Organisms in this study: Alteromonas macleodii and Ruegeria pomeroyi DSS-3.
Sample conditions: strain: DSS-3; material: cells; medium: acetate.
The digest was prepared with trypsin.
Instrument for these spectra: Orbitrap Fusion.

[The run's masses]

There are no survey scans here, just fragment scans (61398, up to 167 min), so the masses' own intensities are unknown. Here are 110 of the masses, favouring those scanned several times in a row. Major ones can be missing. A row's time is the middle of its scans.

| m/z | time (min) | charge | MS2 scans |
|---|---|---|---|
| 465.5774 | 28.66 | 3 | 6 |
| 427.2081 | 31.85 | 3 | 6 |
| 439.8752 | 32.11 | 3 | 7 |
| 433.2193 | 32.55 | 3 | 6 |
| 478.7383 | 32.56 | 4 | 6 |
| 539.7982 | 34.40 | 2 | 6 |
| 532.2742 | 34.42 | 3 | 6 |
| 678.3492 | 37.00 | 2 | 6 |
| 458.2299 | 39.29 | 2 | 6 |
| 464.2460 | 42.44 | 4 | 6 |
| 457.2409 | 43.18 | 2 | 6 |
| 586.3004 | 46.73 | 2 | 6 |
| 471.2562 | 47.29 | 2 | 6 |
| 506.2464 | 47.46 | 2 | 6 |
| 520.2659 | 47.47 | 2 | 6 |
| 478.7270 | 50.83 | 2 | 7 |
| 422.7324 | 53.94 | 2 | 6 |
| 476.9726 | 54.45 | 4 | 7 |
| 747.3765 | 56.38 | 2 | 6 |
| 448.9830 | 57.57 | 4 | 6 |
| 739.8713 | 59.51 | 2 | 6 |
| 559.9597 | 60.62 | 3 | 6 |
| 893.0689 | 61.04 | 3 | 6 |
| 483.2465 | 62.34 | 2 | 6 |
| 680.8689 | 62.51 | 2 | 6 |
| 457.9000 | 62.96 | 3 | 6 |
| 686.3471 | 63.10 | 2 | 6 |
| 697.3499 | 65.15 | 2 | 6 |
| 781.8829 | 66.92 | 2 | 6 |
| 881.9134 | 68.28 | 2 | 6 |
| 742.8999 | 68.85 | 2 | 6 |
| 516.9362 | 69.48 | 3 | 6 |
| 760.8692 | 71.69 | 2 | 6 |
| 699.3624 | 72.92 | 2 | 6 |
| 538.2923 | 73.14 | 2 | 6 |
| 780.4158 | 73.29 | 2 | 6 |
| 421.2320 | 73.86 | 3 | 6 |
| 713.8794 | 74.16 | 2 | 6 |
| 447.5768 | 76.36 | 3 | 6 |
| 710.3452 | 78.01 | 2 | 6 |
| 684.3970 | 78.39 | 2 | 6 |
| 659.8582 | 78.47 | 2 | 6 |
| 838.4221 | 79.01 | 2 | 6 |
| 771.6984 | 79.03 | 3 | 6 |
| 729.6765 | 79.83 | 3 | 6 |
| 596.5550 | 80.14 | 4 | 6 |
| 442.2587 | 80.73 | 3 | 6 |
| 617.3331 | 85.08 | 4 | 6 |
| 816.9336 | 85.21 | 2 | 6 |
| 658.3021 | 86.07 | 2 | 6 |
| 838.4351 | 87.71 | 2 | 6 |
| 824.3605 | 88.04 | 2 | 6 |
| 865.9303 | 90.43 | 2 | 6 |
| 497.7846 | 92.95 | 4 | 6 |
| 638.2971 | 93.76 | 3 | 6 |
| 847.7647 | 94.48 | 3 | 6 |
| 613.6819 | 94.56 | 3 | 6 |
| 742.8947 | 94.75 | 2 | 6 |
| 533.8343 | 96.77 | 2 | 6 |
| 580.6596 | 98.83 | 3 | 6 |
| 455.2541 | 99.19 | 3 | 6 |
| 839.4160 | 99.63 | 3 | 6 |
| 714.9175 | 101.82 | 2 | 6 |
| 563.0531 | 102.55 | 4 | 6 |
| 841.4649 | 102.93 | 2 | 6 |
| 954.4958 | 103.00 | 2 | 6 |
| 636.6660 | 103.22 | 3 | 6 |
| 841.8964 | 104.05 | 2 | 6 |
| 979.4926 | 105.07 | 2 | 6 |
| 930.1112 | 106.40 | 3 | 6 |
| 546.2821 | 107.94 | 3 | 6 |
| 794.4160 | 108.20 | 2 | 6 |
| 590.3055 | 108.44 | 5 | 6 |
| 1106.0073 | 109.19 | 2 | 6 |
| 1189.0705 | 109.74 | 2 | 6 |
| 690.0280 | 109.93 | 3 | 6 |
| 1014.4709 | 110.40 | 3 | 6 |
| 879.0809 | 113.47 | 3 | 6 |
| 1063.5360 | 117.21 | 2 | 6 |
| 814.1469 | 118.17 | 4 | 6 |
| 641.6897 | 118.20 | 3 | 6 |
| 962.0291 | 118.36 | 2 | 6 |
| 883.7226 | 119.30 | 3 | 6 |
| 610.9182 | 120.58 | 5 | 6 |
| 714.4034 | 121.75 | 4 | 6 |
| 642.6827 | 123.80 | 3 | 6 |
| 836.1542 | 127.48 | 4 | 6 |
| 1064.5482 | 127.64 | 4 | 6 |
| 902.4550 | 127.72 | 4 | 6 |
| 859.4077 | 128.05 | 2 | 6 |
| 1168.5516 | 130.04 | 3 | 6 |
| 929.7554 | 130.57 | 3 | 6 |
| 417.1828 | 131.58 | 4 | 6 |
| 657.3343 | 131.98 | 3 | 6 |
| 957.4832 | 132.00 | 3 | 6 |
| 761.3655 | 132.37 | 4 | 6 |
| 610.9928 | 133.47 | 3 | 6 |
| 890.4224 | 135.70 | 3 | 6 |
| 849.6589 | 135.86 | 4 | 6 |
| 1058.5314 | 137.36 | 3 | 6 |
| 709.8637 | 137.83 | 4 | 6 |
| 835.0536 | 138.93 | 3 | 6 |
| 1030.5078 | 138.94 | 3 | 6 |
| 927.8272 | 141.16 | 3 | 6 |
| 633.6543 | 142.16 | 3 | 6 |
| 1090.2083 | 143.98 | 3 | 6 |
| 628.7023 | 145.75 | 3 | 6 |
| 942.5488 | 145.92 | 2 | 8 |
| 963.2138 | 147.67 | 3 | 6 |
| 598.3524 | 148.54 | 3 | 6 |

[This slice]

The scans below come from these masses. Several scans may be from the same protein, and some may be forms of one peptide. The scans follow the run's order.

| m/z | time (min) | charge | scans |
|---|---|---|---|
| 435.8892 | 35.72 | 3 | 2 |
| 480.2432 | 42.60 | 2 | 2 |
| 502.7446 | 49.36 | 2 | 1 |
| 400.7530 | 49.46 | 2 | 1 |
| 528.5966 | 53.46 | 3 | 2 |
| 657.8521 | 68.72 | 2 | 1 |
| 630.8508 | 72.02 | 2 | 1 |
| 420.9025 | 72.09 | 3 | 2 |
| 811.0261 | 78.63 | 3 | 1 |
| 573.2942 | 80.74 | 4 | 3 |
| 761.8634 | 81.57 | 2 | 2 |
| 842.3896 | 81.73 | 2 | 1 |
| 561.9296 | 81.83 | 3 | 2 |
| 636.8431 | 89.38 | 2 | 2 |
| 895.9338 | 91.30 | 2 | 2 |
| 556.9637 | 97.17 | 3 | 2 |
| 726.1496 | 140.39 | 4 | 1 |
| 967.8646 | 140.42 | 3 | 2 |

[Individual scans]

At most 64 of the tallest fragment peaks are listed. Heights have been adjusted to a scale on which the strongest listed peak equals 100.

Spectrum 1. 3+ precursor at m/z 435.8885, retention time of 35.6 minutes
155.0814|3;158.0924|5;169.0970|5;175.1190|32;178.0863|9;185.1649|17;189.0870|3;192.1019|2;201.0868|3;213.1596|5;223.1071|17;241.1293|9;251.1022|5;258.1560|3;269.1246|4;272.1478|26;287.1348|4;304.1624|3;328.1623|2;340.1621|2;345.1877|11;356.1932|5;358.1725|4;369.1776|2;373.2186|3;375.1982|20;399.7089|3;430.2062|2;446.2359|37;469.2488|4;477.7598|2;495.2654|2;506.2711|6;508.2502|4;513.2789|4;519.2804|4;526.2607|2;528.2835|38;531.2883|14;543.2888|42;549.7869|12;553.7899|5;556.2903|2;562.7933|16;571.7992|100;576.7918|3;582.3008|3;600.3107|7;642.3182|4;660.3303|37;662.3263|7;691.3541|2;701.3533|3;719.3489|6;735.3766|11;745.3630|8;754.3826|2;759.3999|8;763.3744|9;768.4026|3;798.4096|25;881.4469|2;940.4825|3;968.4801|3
Fragment matches: 175.12 = y1 +R | 304.16 = y2 +E | 375.20 = y3 +A | 446.24 = y4 +A | 543.29 = y5 +P | 272.15 = y5++ | 701.35 = y7 +GT | 798.41 = y8 +P | 399.71 = y8++ | 477.76 = y9++ +R | 528.28 = y10++ +T | 571.80 = y11++ +S | 251.10 = b2 +YS | 508.25 = b4 +TR | 662.33 = b6 +PG | 763.37 = b7 +T | 158.09 = y1-NH3 | 287.13 = y2-NH3 | 358.17 = y3-NH3 | 526.26 = y5-NH3 | 469.25 = y9-NH3++ | 519.28 = y10-H2O++ | 562.79 = y11-H2O++ | 745.36 = b7-H2O | 223.11 = a2 | 735.38 = a7 | 155.08 = internal PG | 169.10 = internal PA | 189.09 = internal ST | 201.09 = internal AE | 258.16 = internal TR | 345.19 = internal STR | 369.18 = internal PAAE
Putative peptide: YSTRPGTPAAER, very strong
Protein: tRNA-2-methylthio-N(6)-dimethylallyladenosine synthase (miaB, Q5LLM0)

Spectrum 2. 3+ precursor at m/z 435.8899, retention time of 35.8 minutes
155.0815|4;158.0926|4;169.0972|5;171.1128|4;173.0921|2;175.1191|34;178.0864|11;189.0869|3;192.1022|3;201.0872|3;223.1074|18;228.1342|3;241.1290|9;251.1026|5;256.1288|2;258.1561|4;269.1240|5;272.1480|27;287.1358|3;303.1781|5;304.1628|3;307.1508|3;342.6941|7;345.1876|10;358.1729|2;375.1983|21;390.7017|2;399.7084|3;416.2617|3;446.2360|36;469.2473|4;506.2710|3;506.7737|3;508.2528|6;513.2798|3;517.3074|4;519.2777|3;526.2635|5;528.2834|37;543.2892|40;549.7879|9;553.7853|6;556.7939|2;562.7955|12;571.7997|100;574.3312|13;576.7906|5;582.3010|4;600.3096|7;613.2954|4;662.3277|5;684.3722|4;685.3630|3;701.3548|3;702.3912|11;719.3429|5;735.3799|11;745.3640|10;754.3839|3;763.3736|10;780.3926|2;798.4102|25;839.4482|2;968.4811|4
The same precursor as scan 1 and at about the same time. The peaks in common include scan 1's y4, y5, y5++, y7, y8, y8++, y10++ and y11++.
Fragment matches: 175.12 = y1 +R | 304.16 = y2 +E | 375.20 = y3 +A | 446.24 = y4 +A | 543.29 = y5 +P | 272.15 = y5++ | 701.35 = y7 +GT | 798.41 = y8 +P | 399.71 = y8++ | 528.28 = y10++ +TR | 571.80 = y11++ +S | 251.10 = b2 +YS | 508.25 = b4 +TR | 662.33 = b6 +PG | 763.37 = b7 +T | 158.09 = y1-NH3 | 287.14 = y2-NH3 | 358.17 = y3-NH3 | 526.26 = y5-NH3 | 780.39 = y8-H2O | 390.70 = y8-H2O++ | 469.25 = y9-NH3++ | 519.28 = y10-H2O++ | 562.80 = y11-H2O++ | 745.36 = b7-H2O | 223.11 = a2 | 735.38 = a7 | 155.08 = internal PG | 169.10 = internal PA | 173.09 = internal AE-CO | 189.09 = internal ST | 201.09 = internal AE | 256.13 = internal PGT | 258.16 = internal TR | 345.19 = internal STR
Putative peptide: YSTRPGTPAAER, very strong
Protein: tRNA-2-methylthio-N(6)-dimethylallyladenosine synthase (miaB, Q5LLM0)

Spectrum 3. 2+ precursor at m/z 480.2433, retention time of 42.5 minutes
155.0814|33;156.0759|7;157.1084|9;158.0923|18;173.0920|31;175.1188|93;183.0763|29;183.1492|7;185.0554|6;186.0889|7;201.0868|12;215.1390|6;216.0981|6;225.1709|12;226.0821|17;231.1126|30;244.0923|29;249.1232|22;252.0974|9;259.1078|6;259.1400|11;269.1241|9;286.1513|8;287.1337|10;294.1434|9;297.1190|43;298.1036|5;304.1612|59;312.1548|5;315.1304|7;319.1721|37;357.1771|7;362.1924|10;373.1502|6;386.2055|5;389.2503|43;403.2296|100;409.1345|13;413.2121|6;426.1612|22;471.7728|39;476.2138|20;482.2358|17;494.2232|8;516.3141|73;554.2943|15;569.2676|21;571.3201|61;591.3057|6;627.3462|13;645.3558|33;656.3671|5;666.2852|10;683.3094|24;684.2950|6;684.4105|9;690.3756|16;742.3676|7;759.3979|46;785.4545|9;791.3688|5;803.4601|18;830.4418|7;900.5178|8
Fragment matches: 175.12 = y1 +R | 304.16 = y2 +E | 403.23 = y3 +V | 516.31 = y4 +L | 645.36 = y5 +E | 759.40 = y6 +N | 830.44 = y7 +A | 201.09 = b2 +EA | 315.13 = b3 +N | 157.11 = y1-H2O | 158.09 = y1-NH3 | 286.15 = y2-H2O | 386.21 = y3-NH3 | 627.35 = y5-H2O | 742.37 = y6-NH3 | 183.08 = b2-H2O | 297.12 = b3-H2O | 298.10 = b3-NH3 | 426.16 = b4-H2O | 173.09 = a2 | 287.13 = a3 | 186.09 = internal AN | 216.10 = internal NE-CO | 226.08 = internal NE-H2O | 244.09 = internal NE | 357.18 = internal NEL
Putative peptide: EANELVER, very strong
Protein: tRNA-2-methylthio-N(6)-dimethylallyladenosine synthase (miaB, Q5LLM0)
Another precursor seems to contribute: EFNSYGSR/2 at m/z 480.21, with 319.17 = y3 | 482.24 = y4 | 569.27 = y5 | 683.31 = y6

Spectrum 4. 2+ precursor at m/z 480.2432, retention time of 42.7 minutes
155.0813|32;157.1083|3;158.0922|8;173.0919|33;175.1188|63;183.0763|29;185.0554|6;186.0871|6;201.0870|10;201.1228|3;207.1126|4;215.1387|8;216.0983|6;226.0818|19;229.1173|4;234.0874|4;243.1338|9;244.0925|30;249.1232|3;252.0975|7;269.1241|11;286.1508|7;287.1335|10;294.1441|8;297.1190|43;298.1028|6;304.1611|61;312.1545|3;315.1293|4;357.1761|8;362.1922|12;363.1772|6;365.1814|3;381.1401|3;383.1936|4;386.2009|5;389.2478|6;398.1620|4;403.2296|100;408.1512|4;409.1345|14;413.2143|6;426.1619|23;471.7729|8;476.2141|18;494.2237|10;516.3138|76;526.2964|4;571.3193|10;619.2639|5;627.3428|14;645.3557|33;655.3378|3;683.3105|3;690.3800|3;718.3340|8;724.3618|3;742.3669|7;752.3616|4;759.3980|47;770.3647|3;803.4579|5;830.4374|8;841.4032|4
Same precursor as scan 3 and at about the same time. Recurring here: scan 3's b3, y1, y2, y3, y4, y5, y6 and y7.
Fragment matches: 175.12 = y1 +R | 304.16 = y2 +E | 403.23 = y3 +V | 516.31 = y4 +L | 645.36 = y5 +E | 759.40 = y6 +N | 830.44 = y7 +A | 201.09 = b2 +EA | 315.13 = b3 +N | 157.11 = y1-H2O | 158.09 = y1-NH3 | 286.15 = y2-H2O | 386.20 = y3-NH3 | 627.34 = y5-H2O | 742.37 = y6-NH3 | 183.08 = b2-H2O | 297.12 = b3-H2O | 298.10 = b3-NH3 | 426.16 = b4-H2O | 173.09 = a2 | 287.13 = a3 | 186.09 = internal AN | 201.12 = internal VE-CO | 215.14 = internal EL-CO | 216.10 = internal NE-CO | 226.08 = internal NE-H2O | 229.12 = internal VE | 243.13 = internal EL | 244.09 = internal NE | 357.18 = internal NEL
Putative peptide: EANELVER, very strong
Protein: tRNA-2-methylthio-N(6)-dimethylallyladenosine synthase (miaB, Q5LLM0)

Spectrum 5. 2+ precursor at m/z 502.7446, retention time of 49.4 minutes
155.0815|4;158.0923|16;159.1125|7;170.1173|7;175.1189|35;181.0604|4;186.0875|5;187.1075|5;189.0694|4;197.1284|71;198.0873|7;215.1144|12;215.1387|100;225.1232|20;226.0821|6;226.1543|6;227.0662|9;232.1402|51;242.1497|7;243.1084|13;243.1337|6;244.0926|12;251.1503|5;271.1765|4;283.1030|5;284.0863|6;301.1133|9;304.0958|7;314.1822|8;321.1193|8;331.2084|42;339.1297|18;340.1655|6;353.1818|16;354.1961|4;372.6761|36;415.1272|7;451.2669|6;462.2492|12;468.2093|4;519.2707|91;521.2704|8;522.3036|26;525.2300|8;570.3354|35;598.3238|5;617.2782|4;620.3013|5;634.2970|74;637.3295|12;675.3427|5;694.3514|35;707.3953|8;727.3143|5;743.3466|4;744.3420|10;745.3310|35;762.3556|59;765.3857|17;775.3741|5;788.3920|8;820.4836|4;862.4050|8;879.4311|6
Fragment matches: 175.12 = y1 +R | 232.14 = y2 +G | 331.21 = y3 +V | 462.25 = y4 +M | 519.27 = y5 +G | 634.30 = y6 +D | 762.36 = y7 +Q | 243.13 = b2 +EI | 158.09 = y1-NH3 | 215.11 = y2-NH3 | 314.18 = y3-NH3 | 744.34 = y7-H2O | 745.33 = y7-NH3 | 372.68 = y7-H2O++ | 225.12 = b2-H2O | 353.18 = b3-H2O | 468.21 = b4-H2O | 525.23 = b5-H2O | 215.14 = a2 | 189.07 = internal GM | 242.15 = internal IQ | 244.09 = internal QD | 301.11 = internal QDG | 304.10 = internal DGM
Putative peptide: EIQDGMVGR, very strong
Protein: tRNA-2-methylthio-N(6)-dimethylallyladenosine synthase (miaB, Q5LLM0)

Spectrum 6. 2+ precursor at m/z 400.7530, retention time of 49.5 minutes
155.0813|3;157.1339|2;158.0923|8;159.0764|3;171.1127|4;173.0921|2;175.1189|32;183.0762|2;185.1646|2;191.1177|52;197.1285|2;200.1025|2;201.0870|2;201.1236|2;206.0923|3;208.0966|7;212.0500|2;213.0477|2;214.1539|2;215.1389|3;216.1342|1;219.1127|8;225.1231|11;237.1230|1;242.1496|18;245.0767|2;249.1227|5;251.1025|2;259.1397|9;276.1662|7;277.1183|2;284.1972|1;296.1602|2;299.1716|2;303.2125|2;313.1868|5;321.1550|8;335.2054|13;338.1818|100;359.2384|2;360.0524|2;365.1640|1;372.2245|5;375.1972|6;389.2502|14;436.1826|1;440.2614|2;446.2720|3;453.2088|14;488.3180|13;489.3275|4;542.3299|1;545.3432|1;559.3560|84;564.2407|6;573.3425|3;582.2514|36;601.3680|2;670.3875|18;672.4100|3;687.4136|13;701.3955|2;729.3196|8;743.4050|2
Fragment matches: 175.12 = y1 +R | 276.17 = y2 +T | 389.25 = y3 +I | 488.32 = y4 +V | 559.36 = y5 +A | 687.41 = y6 +Q | 242.15 = b2 +LQ | 313.19 = b3 +A | 158.09 = y1-NH3 | 259.14 = y2-NH3 | 372.22 = y3-NH3 | 542.33 = y5-NH3 | 670.39 = y6-NH3 | 335.21 = y6-H2O++ | 225.12 = b2-NH3 | 296.16 = b3-NH3 | 214.15 = a2 | 171.11 = internal AV | 197.13 = internal IT-H2O | 200.10 = internal QA | 215.14 = internal IT | 284.20 = internal AVI | 299.17 = internal QAV
Putative peptide: LQAVITR, very strong
Protein: tRNA-2-methylthio-N(6)-dimethylallyladenosine synthase (miaB, Q5LLM0)

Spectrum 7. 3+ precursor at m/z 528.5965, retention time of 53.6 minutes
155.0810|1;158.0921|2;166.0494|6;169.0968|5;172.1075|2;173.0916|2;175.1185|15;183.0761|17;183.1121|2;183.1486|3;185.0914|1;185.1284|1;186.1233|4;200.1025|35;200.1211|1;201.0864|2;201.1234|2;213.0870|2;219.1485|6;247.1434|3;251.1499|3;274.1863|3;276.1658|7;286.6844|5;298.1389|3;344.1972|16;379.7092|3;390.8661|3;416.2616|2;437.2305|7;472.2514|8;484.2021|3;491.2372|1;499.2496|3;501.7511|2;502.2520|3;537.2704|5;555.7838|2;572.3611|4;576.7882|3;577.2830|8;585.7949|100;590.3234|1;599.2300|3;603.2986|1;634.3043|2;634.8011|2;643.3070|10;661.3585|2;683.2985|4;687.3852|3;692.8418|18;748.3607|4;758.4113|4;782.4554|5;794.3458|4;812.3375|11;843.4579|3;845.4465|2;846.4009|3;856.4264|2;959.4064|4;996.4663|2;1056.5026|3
Fragment matches: 175.12 = y1 +R | 416.26 = y3 +LQ | 572.36 = y4 +R | 286.68 = y4++ | 687.39 = y5 +D | 344.20 = y5++ | 437.23 = y7++ +AD | 501.75 = y8++ +E | 537.27 = y9++ +A | 585.79 = y10++ +P | 643.31 = y11++ +D | 692.84 = y12++ +V | 200.10 = b2 +AQ | 158.09 = y1-NH3 | 200.12 = y3-NH3++ | 856.43 = y7-NH3 | 1056.50 = y9-NH3 | 576.79 = y10-H2O++ | 577.28 = y10-NH3++ | 634.30 = y11-H2O++ | 634.80 = y11-NH3++ | 748.36 = y13-NH3++ | 183.08 = b2-NH3 | 172.11 = a2 | 169.10 = internal PA | 173.09 = internal AE-CO | 185.09 = internal DP-CO | 201.09 = internal AE | 213.09 = internal DP | 298.14 = internal PAE | 484.20 = internal PAEAD | 599.23 = internal PAEADD | 502.25 = y8++ isotope
Putative peptide: AQVDPAEADDRLQR, very strong
Protein: tRNA-2-methylthio-N(6)-dimethylallyladenosine synthase (miaB, Q5LLM0)

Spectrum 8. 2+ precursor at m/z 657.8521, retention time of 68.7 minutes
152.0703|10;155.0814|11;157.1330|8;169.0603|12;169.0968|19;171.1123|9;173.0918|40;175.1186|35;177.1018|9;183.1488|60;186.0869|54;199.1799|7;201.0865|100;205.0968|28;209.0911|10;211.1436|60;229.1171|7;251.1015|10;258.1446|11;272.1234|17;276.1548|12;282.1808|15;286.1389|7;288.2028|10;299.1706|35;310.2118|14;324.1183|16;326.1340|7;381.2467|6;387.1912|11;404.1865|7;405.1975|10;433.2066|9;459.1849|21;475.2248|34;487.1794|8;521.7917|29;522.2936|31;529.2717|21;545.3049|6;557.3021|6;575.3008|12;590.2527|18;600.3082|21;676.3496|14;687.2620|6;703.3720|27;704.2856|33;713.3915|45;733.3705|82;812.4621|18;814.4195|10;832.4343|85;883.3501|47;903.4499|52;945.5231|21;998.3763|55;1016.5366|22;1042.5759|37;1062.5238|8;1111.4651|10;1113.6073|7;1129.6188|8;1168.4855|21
Fragment matches: 175.12 = y1 +R | 288.20 = y2 +I | 545.30 = y5 +GAE | 703.37 = y7 +GT | 903.45 = y9 +AE | 1016.54 = y10 +I | 1129.62 = y11 +L | 186.09 = b2 +GQ | 299.17 = b3 +L | 169.06 = b2-NH3
Putative peptide: GQLIAEGTGAEIR, strong
Protein: Branched-chain amino acid ABC transporter, ATP-binding protein (SPO0823, Q5LV79)
Another precursor seems to contribute: AEAPLVGTGIEEK/2 at m/z 657.35, with 201.09 = b2 | 272.12 = b3 | 276.15 = y2 | 405.20 = y3 | 575.30 = y5 | 676.35 = y6 | 733.37 = y7 | 832.43 = y8 | 945.52 = y9 | 1042.58 = y10 | 1113.61 = y11

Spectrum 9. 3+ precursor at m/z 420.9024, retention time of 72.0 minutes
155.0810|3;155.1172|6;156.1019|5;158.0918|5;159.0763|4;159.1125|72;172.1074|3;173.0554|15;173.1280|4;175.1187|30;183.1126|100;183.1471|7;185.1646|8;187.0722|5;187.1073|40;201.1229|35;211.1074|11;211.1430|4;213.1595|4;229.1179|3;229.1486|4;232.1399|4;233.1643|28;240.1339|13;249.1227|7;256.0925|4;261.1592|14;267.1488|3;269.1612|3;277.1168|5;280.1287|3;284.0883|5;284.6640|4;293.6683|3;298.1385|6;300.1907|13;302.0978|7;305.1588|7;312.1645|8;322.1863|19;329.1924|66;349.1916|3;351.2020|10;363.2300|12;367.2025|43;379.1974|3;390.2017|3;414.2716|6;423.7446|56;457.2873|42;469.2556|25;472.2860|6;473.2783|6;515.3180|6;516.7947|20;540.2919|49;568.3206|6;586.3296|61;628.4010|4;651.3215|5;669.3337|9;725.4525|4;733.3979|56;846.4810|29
Fragment matches: 175.12 = y1 +R | 232.14 = y2 +G | 329.19 = y3 +P | 457.29 = y4 +K | 229.15 = y4++ | 586.33 = y5 +E | 293.67 = y5++ | 733.40 = y6 +F | 367.20 = y6++ | 846.48 = y7 +L | 423.74 = y7++ | 473.28 = y8++ +V | 516.79 = y9++ +S | 229.12 = b2 +EV | 158.09 = y1-NH3 | 312.16 = y3-NH3 | 568.32 = y5-H2O | 284.66 = y5-H2O++ | 211.11 = b2-H2O | 298.14 = b3-H2O | 201.12 = a2 | 155.08 = internal PG | 159.11 = internal VS-CO | 185.16 = internal VL-CO | 187.11 = internal VS | 213.16 = internal VL | 233.16 = internal LF-CO | 249.12 = internal FE-CO | 261.16 = internal LF | 277.12 = internal FE | 300.19 = internal SVL | 390.20 = internal LFE
Putative peptide: EVSVLFEKPGR, very strong
Protein: tRNA-2-methylthio-N(6)-dimethylallyladenosine synthase (miaB, Q5LLM0)

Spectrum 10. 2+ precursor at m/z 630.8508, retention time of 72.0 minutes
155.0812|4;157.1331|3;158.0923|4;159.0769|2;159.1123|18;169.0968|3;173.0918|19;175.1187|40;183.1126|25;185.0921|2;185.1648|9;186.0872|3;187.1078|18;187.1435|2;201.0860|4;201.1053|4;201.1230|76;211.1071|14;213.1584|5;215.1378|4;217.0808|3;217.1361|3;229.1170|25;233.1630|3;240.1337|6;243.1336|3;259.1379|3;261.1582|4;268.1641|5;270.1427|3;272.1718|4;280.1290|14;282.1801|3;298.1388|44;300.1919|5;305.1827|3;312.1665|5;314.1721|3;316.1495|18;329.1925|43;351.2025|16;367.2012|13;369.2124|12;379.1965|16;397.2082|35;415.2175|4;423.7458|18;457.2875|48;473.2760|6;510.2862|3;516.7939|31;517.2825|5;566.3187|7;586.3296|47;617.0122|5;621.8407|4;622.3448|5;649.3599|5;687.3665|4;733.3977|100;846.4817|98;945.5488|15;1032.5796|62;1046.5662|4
The same neutral mass as scan 9, at another charge and at about the same time. The peaks in common include that scan's y4, y5, y6, y6++, y7, y7++, y8++ and y9++.
Fragment matches: 175.12 = y1 +R | 329.19 = y3 +PG | 457.29 = y4 +K | 586.33 = y5 +E | 733.40 = y6 +F | 367.20 = y6++ | 846.48 = y7 +L | 423.75 = y7++ | 945.55 = y8 +V | 473.28 = y8++ | 1032.58 = y9 +S | 516.79 = y9++ | 229.12 = b2 +EV | 316.15 = b3 +S | 415.22 = b4 +V | 158.09 = y1-NH3 | 312.17 = y3-NH3 | 211.11 = b2-H2O | 298.14 = b3-H2O | 397.21 = b4-H2O | 510.29 = b5-H2O | 201.12 = a2 | 621.84 = prec-H2O++ | 155.08 = internal PG | 159.11 = internal VS-CO | 169.10 = internal VS-H2O | 185.16 = internal VL-CO | 187.11 = internal VS | 213.16 = internal VL | 233.16 = internal LF-CO | 261.16 = internal LF | 282.18 = internal SVL-H2O | 300.19 = internal SVL | 622.34 = prec-H2O++ isotope
Putative peptide: EVSVLFEKPGR, very strong
Protein: tRNA-2-methylthio-N(6)-dimethylallyladenosine synthase (miaB, Q5LLM0)

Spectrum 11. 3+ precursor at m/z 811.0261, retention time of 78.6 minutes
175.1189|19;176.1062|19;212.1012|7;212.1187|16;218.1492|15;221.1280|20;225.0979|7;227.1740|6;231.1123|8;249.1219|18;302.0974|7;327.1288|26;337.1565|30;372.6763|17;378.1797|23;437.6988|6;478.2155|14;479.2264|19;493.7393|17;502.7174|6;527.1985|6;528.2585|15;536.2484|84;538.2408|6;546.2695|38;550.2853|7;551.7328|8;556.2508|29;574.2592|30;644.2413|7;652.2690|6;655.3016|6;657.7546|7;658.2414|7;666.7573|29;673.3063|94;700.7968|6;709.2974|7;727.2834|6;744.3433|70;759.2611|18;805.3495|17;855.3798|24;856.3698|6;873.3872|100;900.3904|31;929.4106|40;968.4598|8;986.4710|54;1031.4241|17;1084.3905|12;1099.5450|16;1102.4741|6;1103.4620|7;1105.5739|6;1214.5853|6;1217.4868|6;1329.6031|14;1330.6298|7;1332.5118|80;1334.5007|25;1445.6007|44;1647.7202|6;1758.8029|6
Fragment matches: 218.15 = y2 +AK | 378.18 = y3 +C[+57.0215] | 479.23 = y4 +T | 536.25 = y5 +G | 673.31 = y6 +H | 337.16 = y6++ | 744.34 = y7 +A | 372.68 = y7++ | 873.39 = y8 +E | 986.47 = y9 +I | 493.74 = y9++ | 1099.55 = y10 +L | 550.29 = y10++ | 1214.59 = y11 +D | 1329.60 = y12 +D | 929.41 = y17++ | 249.12 = b2 +FT | 574.26 = b5 +TSH | 900.39 = b8 +PND | 1031.42 = b9 +M | 551.73 = b10++ +A | 1217.49 = b11 +D | 1332.51 = b12 +D | 666.76 = b12++ | 1445.60 = b13 +L | 655.30 = y6-H2O | 855.38 = y8-H2O | 856.37 = y8-NH3 | 968.46 = y9-H2O | 231.11 = b2-H2O | 556.25 = b5-H2O | 657.75 = b12-H2O++ | 658.24 = b12-NH3++ | 221.13 = a2 | 546.27 = a5 | 805.35 = prec-NH3+++ | 212.10 = internal PN | 225.10 = internal SH | 227.17 = internal LI | 302.10 = internal ADD | 327.13 = internal PND
Putative peptide: FTTSHPNDMADDLIEAHGTC[+57.0215]AK, very strong
Protein: tRNA-2-methylthio-N(6)-dimethylallyladenosine synthase (miaB, Q5LLM0)

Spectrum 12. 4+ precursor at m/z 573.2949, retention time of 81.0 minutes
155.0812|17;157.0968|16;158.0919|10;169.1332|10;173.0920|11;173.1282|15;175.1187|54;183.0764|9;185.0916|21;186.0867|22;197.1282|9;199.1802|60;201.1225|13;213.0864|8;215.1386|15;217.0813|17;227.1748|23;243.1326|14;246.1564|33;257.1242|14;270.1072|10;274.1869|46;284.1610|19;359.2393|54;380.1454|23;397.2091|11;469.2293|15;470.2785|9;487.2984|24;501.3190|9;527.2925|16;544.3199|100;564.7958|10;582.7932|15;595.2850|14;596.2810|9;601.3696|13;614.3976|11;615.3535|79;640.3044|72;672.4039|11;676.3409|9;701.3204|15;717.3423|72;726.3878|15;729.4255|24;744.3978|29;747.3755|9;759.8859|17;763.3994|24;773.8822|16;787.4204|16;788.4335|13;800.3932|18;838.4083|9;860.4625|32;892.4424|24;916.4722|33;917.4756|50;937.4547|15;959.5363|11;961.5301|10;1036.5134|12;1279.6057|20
Fragment matches: 175.12 = y1 +R | 246.16 = y2 +A | 359.24 = y3 +I | 487.30 = y4 +Q | 544.32 = y5 +G | 615.35 = y6 +A | 744.40 = y7 +E | 217.08 = b2 +SE | 380.15 = b3 +Y | 701.32 = b6 +LHA | 800.39 = b7 +V | 937.45 = b8 +H | 469.23 = b8++ | 1036.51 = b9 +V | 582.79 = b10++ +Q | 1279.61 = b11 +D | 640.30 = b11++ | 717.34 = b13++ +PG | 773.88 = b14++ +L | 838.41 = b15++ +E | 158.09 = y1-NH3 | 527.29 = y5-NH3 | 726.39 = y7-H2O | 155.08 = internal PG | 186.09 = internal GQ | 213.09 = internal DP | 215.14 = internal LE-CO | 243.13 = internal LE | 257.12 = internal AGQ | 270.11 = internal DPG | 397.21 = internal PGLE
Putative peptide: SEYLHAVHVQDPGLEAGQIAR, very strong
Protein: tRNA-2-methylthio-N(6)-dimethylallyladenosine synthase (miaB, Q5LLM0)
Another precursor seems to contribute: SPVMDIVVQR/2 at m/z 572.31, with 185.09 = b2 | 284.16 = b3 | 614.40 = y5 | 729.43 = y6 | 860.46 = y7 | 959.54 = y8

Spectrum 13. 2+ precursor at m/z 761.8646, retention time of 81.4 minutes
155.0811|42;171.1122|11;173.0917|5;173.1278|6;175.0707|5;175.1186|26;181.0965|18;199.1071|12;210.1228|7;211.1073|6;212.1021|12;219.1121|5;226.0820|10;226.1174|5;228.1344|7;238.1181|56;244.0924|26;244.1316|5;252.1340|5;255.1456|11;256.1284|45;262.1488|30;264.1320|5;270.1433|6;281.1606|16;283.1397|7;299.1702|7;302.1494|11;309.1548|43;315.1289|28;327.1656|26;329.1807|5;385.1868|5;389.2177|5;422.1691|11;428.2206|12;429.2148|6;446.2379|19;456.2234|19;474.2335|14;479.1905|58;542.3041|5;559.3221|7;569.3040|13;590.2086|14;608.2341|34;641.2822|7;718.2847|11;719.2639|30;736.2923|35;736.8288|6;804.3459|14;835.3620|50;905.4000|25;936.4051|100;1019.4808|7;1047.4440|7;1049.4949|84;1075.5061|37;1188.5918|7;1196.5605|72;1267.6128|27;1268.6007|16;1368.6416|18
Fragment matches: 422.17 = y3 +C[+57.0215]DK | 479.19 = y4 +G | 608.23 = y5 +E | 736.29 = y6 +Q | 835.36 = y7 +V | 936.41 = y8 +T | 1049.49 = y9 +L | 1196.56 = y10 +F | 1368.64 = y12 +TA | 155.08 = b2 +GP | 256.13 = b3 +T | 327.17 = b4 +A | 474.23 = b5 +F | 244.13 = y2-H2O | 718.28 = y6-H2O | 719.26 = y6-NH3 | 238.12 = b3-H2O | 309.15 = b4-H2O | 456.22 = b5-H2O | 569.30 = b6-H2O | 228.13 = a3 | 299.17 = a4 | 446.24 = a5 | 171.11 = internal PT-CO | 173.09 = internal TA | 181.10 = internal PT-H2O | 199.11 = internal PT | 219.11 = internal AF | 252.13 = internal PTA-H2O | 270.14 = internal PTA | 315.13 = internal QEG | 329.18 = internal TVQ
Putative peptide: GPTAFLTVQEGC[+57.0215]DK, very strong
Protein: tRNA-2-methylthio-N(6)-dimethylallyladenosine synthase (miaB, Q5LLM0)
Another precursor seems to contribute: SSSALGLTYTYDSR/2 at m/z 760.86, with 175.07 = b2 | 175.12 = y1 | 262.15 = y2 | 804.35 = y6 | 905.40 = y7 | 1075.51 = y9 | 1188.59 = y10

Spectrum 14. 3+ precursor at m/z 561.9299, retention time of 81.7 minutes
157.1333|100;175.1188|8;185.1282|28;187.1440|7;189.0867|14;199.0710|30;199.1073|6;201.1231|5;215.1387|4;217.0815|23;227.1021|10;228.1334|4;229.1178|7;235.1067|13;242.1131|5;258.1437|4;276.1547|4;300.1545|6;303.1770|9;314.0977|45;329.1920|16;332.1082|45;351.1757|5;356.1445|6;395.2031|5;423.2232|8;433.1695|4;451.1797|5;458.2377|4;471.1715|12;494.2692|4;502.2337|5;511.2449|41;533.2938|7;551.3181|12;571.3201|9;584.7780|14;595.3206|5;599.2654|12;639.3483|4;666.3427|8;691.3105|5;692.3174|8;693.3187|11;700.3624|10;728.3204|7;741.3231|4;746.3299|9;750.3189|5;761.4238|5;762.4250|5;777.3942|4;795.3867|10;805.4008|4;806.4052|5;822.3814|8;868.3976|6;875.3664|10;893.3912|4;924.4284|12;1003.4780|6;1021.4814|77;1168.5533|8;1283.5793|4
Fragment matches: 276.15 = y2 +EK | 423.22 = y3 +F | 551.32 = y4 +K | 666.34 = y5 +D | 795.39 = y6 +E | 924.43 = y7 +E | 1021.48 = y8 +P | 511.24 = y8++ | 1168.55 = y9 +F | 584.78 = y9++ | 1283.58 = y10 +D | 185.13 = b2 +AL | 300.15 = b3 +D | 258.14 = y2-H2O | 1003.48 = y8-H2O | 502.23 = y8-H2O++ | 741.32 = y12-H2O++ | 157.13 = a2 | 189.09 = internal DT-CO | 199.07 = internal DT-H2O | 199.11 = internal PE-CO | 201.12 = internal LD-CO | 217.08 = internal DT | 227.10 = internal PE | 229.12 = internal LD | 314.10 = internal DTD-H2O | 332.11 = internal DTD | 356.14 = internal PEE | 471.17 = internal PEED | 599.27 = internal PEEDK | 746.33 = internal PEEDKF
Putative peptide: ALDTDFPEEDKFEK, very strong
Protein: tRNA-2-methylthio-N(6)-dimethylallyladenosine synthase (miaB, Q5LLM0)
Another precursor seems to contribute: TLGHLGC[+57.0215]EIEIEPGR/3 at m/z 560.95, with 175.12 = y1 | 215.14 = b2 | 329.19 = y3 | 458.24 = y4 | 571.32 = y5 | 700.36 = y6 | 868.40 = b8

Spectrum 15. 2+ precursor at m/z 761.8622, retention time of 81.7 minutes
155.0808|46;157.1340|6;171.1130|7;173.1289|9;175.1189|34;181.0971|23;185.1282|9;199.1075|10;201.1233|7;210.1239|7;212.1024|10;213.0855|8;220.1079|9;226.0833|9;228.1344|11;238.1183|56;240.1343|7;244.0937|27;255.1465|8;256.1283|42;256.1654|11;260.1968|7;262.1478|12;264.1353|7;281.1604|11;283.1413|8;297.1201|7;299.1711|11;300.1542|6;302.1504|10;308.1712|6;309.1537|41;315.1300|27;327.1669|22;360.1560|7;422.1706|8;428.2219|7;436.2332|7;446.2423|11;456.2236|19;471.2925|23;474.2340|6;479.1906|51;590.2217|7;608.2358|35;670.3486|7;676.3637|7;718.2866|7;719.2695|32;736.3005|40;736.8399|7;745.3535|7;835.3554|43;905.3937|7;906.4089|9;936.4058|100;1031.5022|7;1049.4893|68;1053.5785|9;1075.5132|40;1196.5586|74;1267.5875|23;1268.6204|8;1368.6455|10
Same precursor as scan 13 and at about the same time. Recurring here: that scan's y4, y5, y6, y7, y8, y9, y10 and y12.
Fragment matches: 422.17 = y3 +C[+57.0215]DK | 479.19 = y4 +G | 608.24 = y5 +E | 736.30 = y6 +Q | 835.36 = y7 +V | 936.41 = y8 +T | 1049.49 = y9 +L | 1196.56 = y10 +F | 1267.59 = y11 +A | 1368.65 = y12 +T | 155.08 = b2 +GP | 256.13 = b3 +T | 327.17 = b4 +A | 474.23 = b5 +F | 590.22 = y5-H2O | 718.29 = y6-H2O | 719.27 = y6-NH3 | 238.12 = b3-H2O | 309.15 = b4-H2O | 456.22 = b5-H2O | 670.35 = b7-H2O | 228.13 = a3 | 299.17 = a4 | 171.11 = internal PT-CO | 173.13 = internal TV-CO | 181.10 = internal PT-H2O | 199.11 = internal PT | 201.12 = internal TV | 297.12 = internal QEG-H2O | 315.13 = internal QEG
Putative peptide: GPTAFLTVQEGC[+57.0215]DK, very strong
Protein: tRNA-2-methylthio-N(6)-dimethylallyladenosine synthase (miaB, Q5LLM0)

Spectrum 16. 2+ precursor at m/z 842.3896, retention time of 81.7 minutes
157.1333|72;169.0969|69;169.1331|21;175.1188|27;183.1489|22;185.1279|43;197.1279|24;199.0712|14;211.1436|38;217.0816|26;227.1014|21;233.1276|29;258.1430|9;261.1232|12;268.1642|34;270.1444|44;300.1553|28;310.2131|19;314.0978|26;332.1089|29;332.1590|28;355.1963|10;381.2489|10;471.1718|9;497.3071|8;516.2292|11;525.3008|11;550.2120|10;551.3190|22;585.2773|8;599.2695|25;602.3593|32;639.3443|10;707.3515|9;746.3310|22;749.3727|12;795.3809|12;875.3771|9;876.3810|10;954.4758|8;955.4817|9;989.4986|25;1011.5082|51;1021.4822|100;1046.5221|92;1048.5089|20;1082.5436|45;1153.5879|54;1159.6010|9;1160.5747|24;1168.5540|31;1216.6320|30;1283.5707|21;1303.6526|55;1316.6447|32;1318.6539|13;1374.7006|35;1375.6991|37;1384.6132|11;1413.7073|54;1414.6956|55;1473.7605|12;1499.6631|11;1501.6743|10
Same neutral mass as scan 14, in a different charge state and at about the same time. Recurring here: that scan's b2, b3, y4, y6, y8, y9 and y10.
Fragment matches: 551.32 = y4 | 795.38 = y6 +ED | 1021.48 = y8 +PE | 1168.55 = y9 +F | 1283.57 = y10 +D | 1384.61 = y11 +T | 1499.66 = y12 +D | 185.13 = b2 +AL | 300.16 = b3 +D | 516.23 = b5 +TD | 258.14 = y2-H2O | 157.13 = a2 | 314.10 = internal DTD-H2O | 332.11 = internal DTD | 471.17 = internal PEED | 599.27 = internal PEEDK | 746.33 = internal PEEDKF
Putative peptide: ALDTDFPEEDKFEK, very strong
Protein: tRNA-2-methylthio-N(6)-dimethylallyladenosine synthase (miaB, Q5LLM0)
Another precursor seems to contribute: LPVASGIGGGSADAAATLR/2 at m/z 842.45, with 175.12 = y1 | 211.14 = b2 | 310.21 = b3 | 381.25 = b4 | 525.30 = b6 | 602.36 = y6 | 989.50 = y11 | 1046.52 = y12 | 1082.54 = b13 | 1153.59 = b14 | 1159.60 = y13 | 1216.63 = y14 | 1303.65 = y15 | 1374.70 = y16 | 1473.76 = y17

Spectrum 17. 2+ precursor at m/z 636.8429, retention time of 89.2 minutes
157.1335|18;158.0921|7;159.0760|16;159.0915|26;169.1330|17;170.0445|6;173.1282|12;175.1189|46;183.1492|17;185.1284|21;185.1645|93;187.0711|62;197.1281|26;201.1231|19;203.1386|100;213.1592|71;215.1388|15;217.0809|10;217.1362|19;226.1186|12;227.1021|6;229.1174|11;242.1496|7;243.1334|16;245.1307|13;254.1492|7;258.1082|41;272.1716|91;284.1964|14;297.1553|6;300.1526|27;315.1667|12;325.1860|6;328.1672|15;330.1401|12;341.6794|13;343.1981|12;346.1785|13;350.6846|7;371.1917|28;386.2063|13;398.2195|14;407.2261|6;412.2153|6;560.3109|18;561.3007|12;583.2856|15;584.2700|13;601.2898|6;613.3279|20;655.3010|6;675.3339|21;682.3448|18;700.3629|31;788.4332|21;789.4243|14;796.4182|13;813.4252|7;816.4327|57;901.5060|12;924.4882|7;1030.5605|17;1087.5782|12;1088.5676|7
Fragment matches: 203.14 = y2 +LA | 213.16 = b2 +IV | 284.20 = b3 +A | 613.33 = b7 | 700.36 = b8 +S | 185.13 = y2-H2O | 371.19 = y4-H2O | 682.34 = b8-H2O | 796.42 = b9-NH3 | 185.16 = a2 | 242.15 = internal LAG | 258.11 = internal AGE | 297.16 = internal NSL-H2O | 300.15 = internal GEL | 315.17 = internal NSL | 330.14 = internal SGAN
Putative peptide: IVASGANSLAGELA, strong
Protein: tRNA-2-methylthio-N(6)-dimethylallyladenosine synthase (miaB, Q5LLM0)

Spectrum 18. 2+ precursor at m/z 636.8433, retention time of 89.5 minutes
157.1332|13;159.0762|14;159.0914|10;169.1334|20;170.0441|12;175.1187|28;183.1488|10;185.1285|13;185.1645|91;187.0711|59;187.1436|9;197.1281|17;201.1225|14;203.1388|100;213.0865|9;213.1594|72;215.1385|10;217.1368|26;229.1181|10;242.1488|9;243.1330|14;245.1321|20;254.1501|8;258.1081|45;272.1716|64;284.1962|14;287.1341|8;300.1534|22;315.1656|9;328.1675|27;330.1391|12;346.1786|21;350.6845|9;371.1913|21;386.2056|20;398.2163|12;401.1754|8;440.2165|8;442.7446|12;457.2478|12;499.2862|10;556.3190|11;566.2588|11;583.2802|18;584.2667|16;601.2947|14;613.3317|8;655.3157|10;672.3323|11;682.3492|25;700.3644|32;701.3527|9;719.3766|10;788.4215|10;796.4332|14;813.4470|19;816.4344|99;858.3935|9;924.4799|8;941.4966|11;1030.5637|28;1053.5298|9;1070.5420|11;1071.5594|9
Same precursor as scan 17 and at about the same time. Recurring here: that scan's b2, b3, b7, b8 and y2.
Fragment matches: 203.14 = y2 +LA | 213.16 = b2 +IV | 284.20 = b3 +A | 499.29 = b6 +SGA | 613.33 = b7 +N | 700.36 = b8 +S | 813.45 = b9 +L | 941.50 = b11 +AG | 1070.54 = b12 +E | 185.13 = y2-H2O | 371.19 = y4-H2O | 682.35 = b8-H2O | 924.48 = b11-NH3 | 1053.53 = b12-NH3 | 185.16 = a2 | 242.15 = internal LAG | 258.11 = internal AGE | 287.13 = internal ASGA | 300.15 = internal GEL | 315.17 = internal NSL | 330.14 = internal SGAN | 386.21 = internal ANSL
Putative peptide: IVASGANSLAGELA, very strong
Protein: tRNA-2-methylthio-N(6)-dimethylallyladenosine synthase (miaB, Q5LLM0)

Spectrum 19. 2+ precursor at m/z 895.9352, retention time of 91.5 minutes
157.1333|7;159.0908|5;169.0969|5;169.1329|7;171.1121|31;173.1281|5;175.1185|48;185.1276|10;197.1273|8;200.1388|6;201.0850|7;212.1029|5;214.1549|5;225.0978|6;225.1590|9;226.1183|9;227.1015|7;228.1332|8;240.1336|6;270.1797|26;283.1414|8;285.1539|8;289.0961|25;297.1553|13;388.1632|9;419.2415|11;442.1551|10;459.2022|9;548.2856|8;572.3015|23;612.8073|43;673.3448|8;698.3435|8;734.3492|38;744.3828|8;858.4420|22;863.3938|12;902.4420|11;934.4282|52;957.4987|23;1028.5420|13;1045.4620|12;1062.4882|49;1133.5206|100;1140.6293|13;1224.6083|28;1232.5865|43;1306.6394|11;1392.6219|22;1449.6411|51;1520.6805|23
Fragment matches: 175.12 = y1 +R | 419.24 = y3 +IM | 548.29 = y4 +E | 734.35 = y6 +GE | 863.39 = y7 +E | 934.43 = y8 +A | 1062.49 = y9 +Q | 1133.52 = y10 +A | 1232.59 = y11 +V | 1392.62 = y12 +C[+57.0215] | 1449.64 = y13 +G | 1520.68 = y14 +A | 171.11 = b2 +IG | 270.18 = b3 +V | 459.20 = y8-NH3++ | 1045.46 = y9-NH3 | 201.09 = internal AE | 228.13 = internal GVA | 285.15 = internal GVAG | 289.10 = internal AGC[+57.0215] | 388.16 = internal VAGC[+57.0215]
Putative peptide: IGVAGC[+57.0215]VAQAEGEEIMR picked at isotope +1, very strong
Protein: tRNA-2-methylthio-N(6)-dimethylallyladenosine synthase (miaB, Q5LLM0)

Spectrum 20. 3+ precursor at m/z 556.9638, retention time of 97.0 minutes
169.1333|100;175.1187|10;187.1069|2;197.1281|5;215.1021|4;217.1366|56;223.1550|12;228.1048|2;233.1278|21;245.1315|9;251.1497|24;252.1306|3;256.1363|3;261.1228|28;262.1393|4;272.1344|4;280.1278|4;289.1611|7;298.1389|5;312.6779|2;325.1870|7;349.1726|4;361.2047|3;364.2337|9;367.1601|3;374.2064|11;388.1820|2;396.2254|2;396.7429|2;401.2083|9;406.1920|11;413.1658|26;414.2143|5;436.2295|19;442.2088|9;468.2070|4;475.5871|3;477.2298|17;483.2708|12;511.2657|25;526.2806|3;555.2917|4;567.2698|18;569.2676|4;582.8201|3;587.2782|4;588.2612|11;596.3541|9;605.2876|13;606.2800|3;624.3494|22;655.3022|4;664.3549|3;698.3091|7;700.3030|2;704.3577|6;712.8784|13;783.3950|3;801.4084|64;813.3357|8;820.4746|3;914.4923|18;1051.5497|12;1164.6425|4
Fragment matches: 262.14 = y2 +DK | 349.17 = y3 +S | 406.19 = y4 +G | 477.23 = y5 +A | 605.29 = y6 +Q | 704.36 = y7 +V | 801.41 = y8 +P | 401.21 = y8++ | 914.49 = y9 +L | 1051.55 = y10 +H | 526.28 = y10++ | 1164.64 = y11 +L | 582.82 = y11++ | 664.35 = y12++ +Y | 712.88 = y13++ +P | 475.59 = y13+++ | 245.13 = b2 +LM | 483.27 = b8++ | 388.18 = y4-H2O | 587.28 = y6-H2O | 588.26 = y6-NH3 | 783.40 = y8-H2O | 217.14 = a2 | 325.19 = internal PVQ | 364.23 = internal LHL | 374.21 = internal PYL | 396.23 = internal PVQA | 414.21 = internal YLH | 511.27 = internal PYLH | 624.35 = internal PYLHL
Putative peptide: LMPYLHLPVQAGSDK, very strong
Protein: tRNA-2-methylthio-N(6)-dimethylallyladenosine synthase (miaB, Q5LLM0)

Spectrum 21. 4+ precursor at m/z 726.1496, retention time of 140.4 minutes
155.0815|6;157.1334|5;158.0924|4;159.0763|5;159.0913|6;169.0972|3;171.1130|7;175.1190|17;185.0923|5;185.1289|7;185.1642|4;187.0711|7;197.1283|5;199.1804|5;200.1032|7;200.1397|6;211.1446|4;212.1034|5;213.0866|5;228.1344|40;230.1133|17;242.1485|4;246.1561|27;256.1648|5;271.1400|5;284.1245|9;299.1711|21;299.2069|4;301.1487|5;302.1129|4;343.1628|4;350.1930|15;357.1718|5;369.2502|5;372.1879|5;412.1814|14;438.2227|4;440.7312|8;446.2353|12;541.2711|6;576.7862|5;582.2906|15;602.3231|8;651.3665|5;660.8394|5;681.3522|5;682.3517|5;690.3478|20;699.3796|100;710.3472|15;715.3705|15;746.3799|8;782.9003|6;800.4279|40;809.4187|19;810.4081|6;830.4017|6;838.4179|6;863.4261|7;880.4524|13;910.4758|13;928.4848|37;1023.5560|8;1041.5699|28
Fragment matches: 175.12 = y1 +R | 246.16 = y2 +A | 446.24 = y4 +AE | 602.32 = y6 +GV | 699.38 = y7 +P | 350.19 = y7++ | 800.43 = y8 +T | 928.48 = y9 +Q | 1041.57 = y10 +I | 228.13 = b2 +IN | 299.17 = b3 +A | 582.29 = b6 +PAD | 710.35 = b7 +Q | 809.42 = b8 +V | 880.45 = b9 +A | 158.09 = y1-NH3 | 682.35 = y7-NH3 | 910.48 = y9-H2O | 1023.56 = y10-H2O | 863.43 = b9-NH3 | 200.14 = a2 | 155.08 = internal PG | 157.13 = internal AL-CO | 159.08 = internal AD-CO | 169.10 = internal AP | 171.11 = internal VA | 185.13 = internal AL | 187.07 = internal AD | 200.10 = internal AQ | 212.10 = internal QT-H2O | 230.11 = internal QT | 242.15 = internal IQ | 256.16 = internal AAL | 271.14 = internal AAQ | 284.12 = internal PAD | 301.15 = internal AQT | 343.16 = internal DQV | 369.25 = internal ALAI | 372.19 = internal AAQT | 412.18 = internal PADQ
Putative peptide: INAPADQVAAQTQAALAILIQTPGVAEAR, very strong
Protein: Cell division permease protein FtsX, putative (SPO0338, Q5LXD3)

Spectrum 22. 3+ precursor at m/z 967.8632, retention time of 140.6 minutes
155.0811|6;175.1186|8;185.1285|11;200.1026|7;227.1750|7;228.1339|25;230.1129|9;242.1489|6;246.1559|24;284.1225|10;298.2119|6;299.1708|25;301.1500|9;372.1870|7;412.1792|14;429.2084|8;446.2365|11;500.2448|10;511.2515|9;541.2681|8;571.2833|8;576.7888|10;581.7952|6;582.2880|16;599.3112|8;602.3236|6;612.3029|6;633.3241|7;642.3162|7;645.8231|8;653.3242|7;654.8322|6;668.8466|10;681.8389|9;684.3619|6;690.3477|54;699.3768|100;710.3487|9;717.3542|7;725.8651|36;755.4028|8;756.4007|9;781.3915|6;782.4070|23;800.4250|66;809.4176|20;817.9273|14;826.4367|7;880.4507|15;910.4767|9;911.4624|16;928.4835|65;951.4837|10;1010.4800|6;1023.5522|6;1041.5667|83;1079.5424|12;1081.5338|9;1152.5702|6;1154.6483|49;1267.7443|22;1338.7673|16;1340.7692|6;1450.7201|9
Same neutral mass as scan 21, in a different charge state and at about the same time. Recurring here: that scan's y1, y2, y4, y6, y7, y8, y9 and y10.
Fragment matches: 175.12 = y1 +R | 246.16 = y2 +A | 446.24 = y4 +AE | 602.32 = y6 +GV | 699.38 = y7 +P | 800.43 = y8 +T | 928.48 = y9 +Q | 1041.57 = y10 +I | 1154.65 = y11 +L | 1267.74 = y12 +I | 1338.77 = y13 +A | 228.13 = b2 +IN | 299.17 = b3 +A | 582.29 = b6 +PAD | 710.35 = b7 +Q | 809.42 = b8 +V | 880.45 = b9 +A | 951.48 = b10 +A | 1079.54 = b11 +Q | 1450.72 = b15 | 429.21 = y4-NH3 | 782.41 = y8-H2O | 910.48 = y9-H2O | 911.46 = y9-NH3 | 1023.55 = y10-H2O | 155.08 = internal PG | 185.13 = internal AL | 200.10 = internal AQ | 227.18 = internal IL | 230.11 = internal QT | 242.15 = internal IQ | 284.12 = internal PAD | 298.21 = internal LAI | 301.15 = internal AQT | 372.19 = internal AAQT | 412.18 = internal PADQ | 511.25 = internal PADQV
Putative peptide: INAPADQVAAQTQAALAILIQTPGVAEAR, very strong
Protein: Cell division permease protein FtsX, putative (SPO0338, Q5LXD3)

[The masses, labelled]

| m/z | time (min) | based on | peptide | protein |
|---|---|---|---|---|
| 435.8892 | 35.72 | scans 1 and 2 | YSTRPGTPAAER | miaB |
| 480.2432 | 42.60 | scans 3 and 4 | EANELVER | miaB |
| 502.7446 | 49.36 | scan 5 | EIQDGMVGR | miaB |
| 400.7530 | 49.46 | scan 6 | LQAVITR | miaB |
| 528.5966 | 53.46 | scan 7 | AQVDPAEADDRLQR | miaB |
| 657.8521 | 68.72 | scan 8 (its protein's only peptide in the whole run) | GQLIAEGTGAEIR | Branched-chain amino acid ABC transporter, ATP-binding protein (Q5LV79) (rests on one peptide) |
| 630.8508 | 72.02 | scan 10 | EVSVLFEKPGR | miaB |
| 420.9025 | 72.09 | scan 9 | EVSVLFEKPGR | miaB |
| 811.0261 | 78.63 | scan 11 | FTTSHPNDMADDLIEAHGTC[+57.0215]AK | miaB |
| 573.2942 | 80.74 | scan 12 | SEYLHAVHVQDPGLEAGQIAR | miaB |
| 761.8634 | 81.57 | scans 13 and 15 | GPTAFLTVQEGC[+57.0215]DK | miaB |
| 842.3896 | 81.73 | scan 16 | ALDTDFPEEDKFEK | miaB |
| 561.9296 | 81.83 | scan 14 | ALDTDFPEEDKFEK | miaB |
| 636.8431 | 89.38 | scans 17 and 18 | IVASGANSLAGELA | miaB |
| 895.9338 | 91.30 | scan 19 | IGVAGC[+57.0215]VAQAEGEEIMR picked at isotope +1 | miaB |
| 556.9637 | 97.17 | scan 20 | LMPYLHLPVQAGSDK | miaB |
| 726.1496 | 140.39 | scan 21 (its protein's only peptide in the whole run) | INAPADQVAAQTQAALAILIQTPGVAEAR | Cell division permease protein FtsX, putative (Q5LXD3) (rests on one peptide) |
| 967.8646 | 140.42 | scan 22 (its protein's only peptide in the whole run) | INAPADQVAAQTQAALAILIQTPGVAEAR | Cell division permease protein FtsX, putative (Q5LXD3) (rests on one peptide) |

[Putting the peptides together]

- Scans 1, 2, 3, 4, 5, 6, 7, 9, 10, 11, 12, 13, 14, 15, 16, 17, 18, 19 and 20: 13 peptides of tRNA-2-methylthio-N(6)-dimethylallyladenosine synthase (miaB, Q5LLM0). These scans cover residues 79-95, 125-138, 148-161, 186-193, 237-273, 339-371, 375-394, 403-423 and 426-439 of its 439 residues.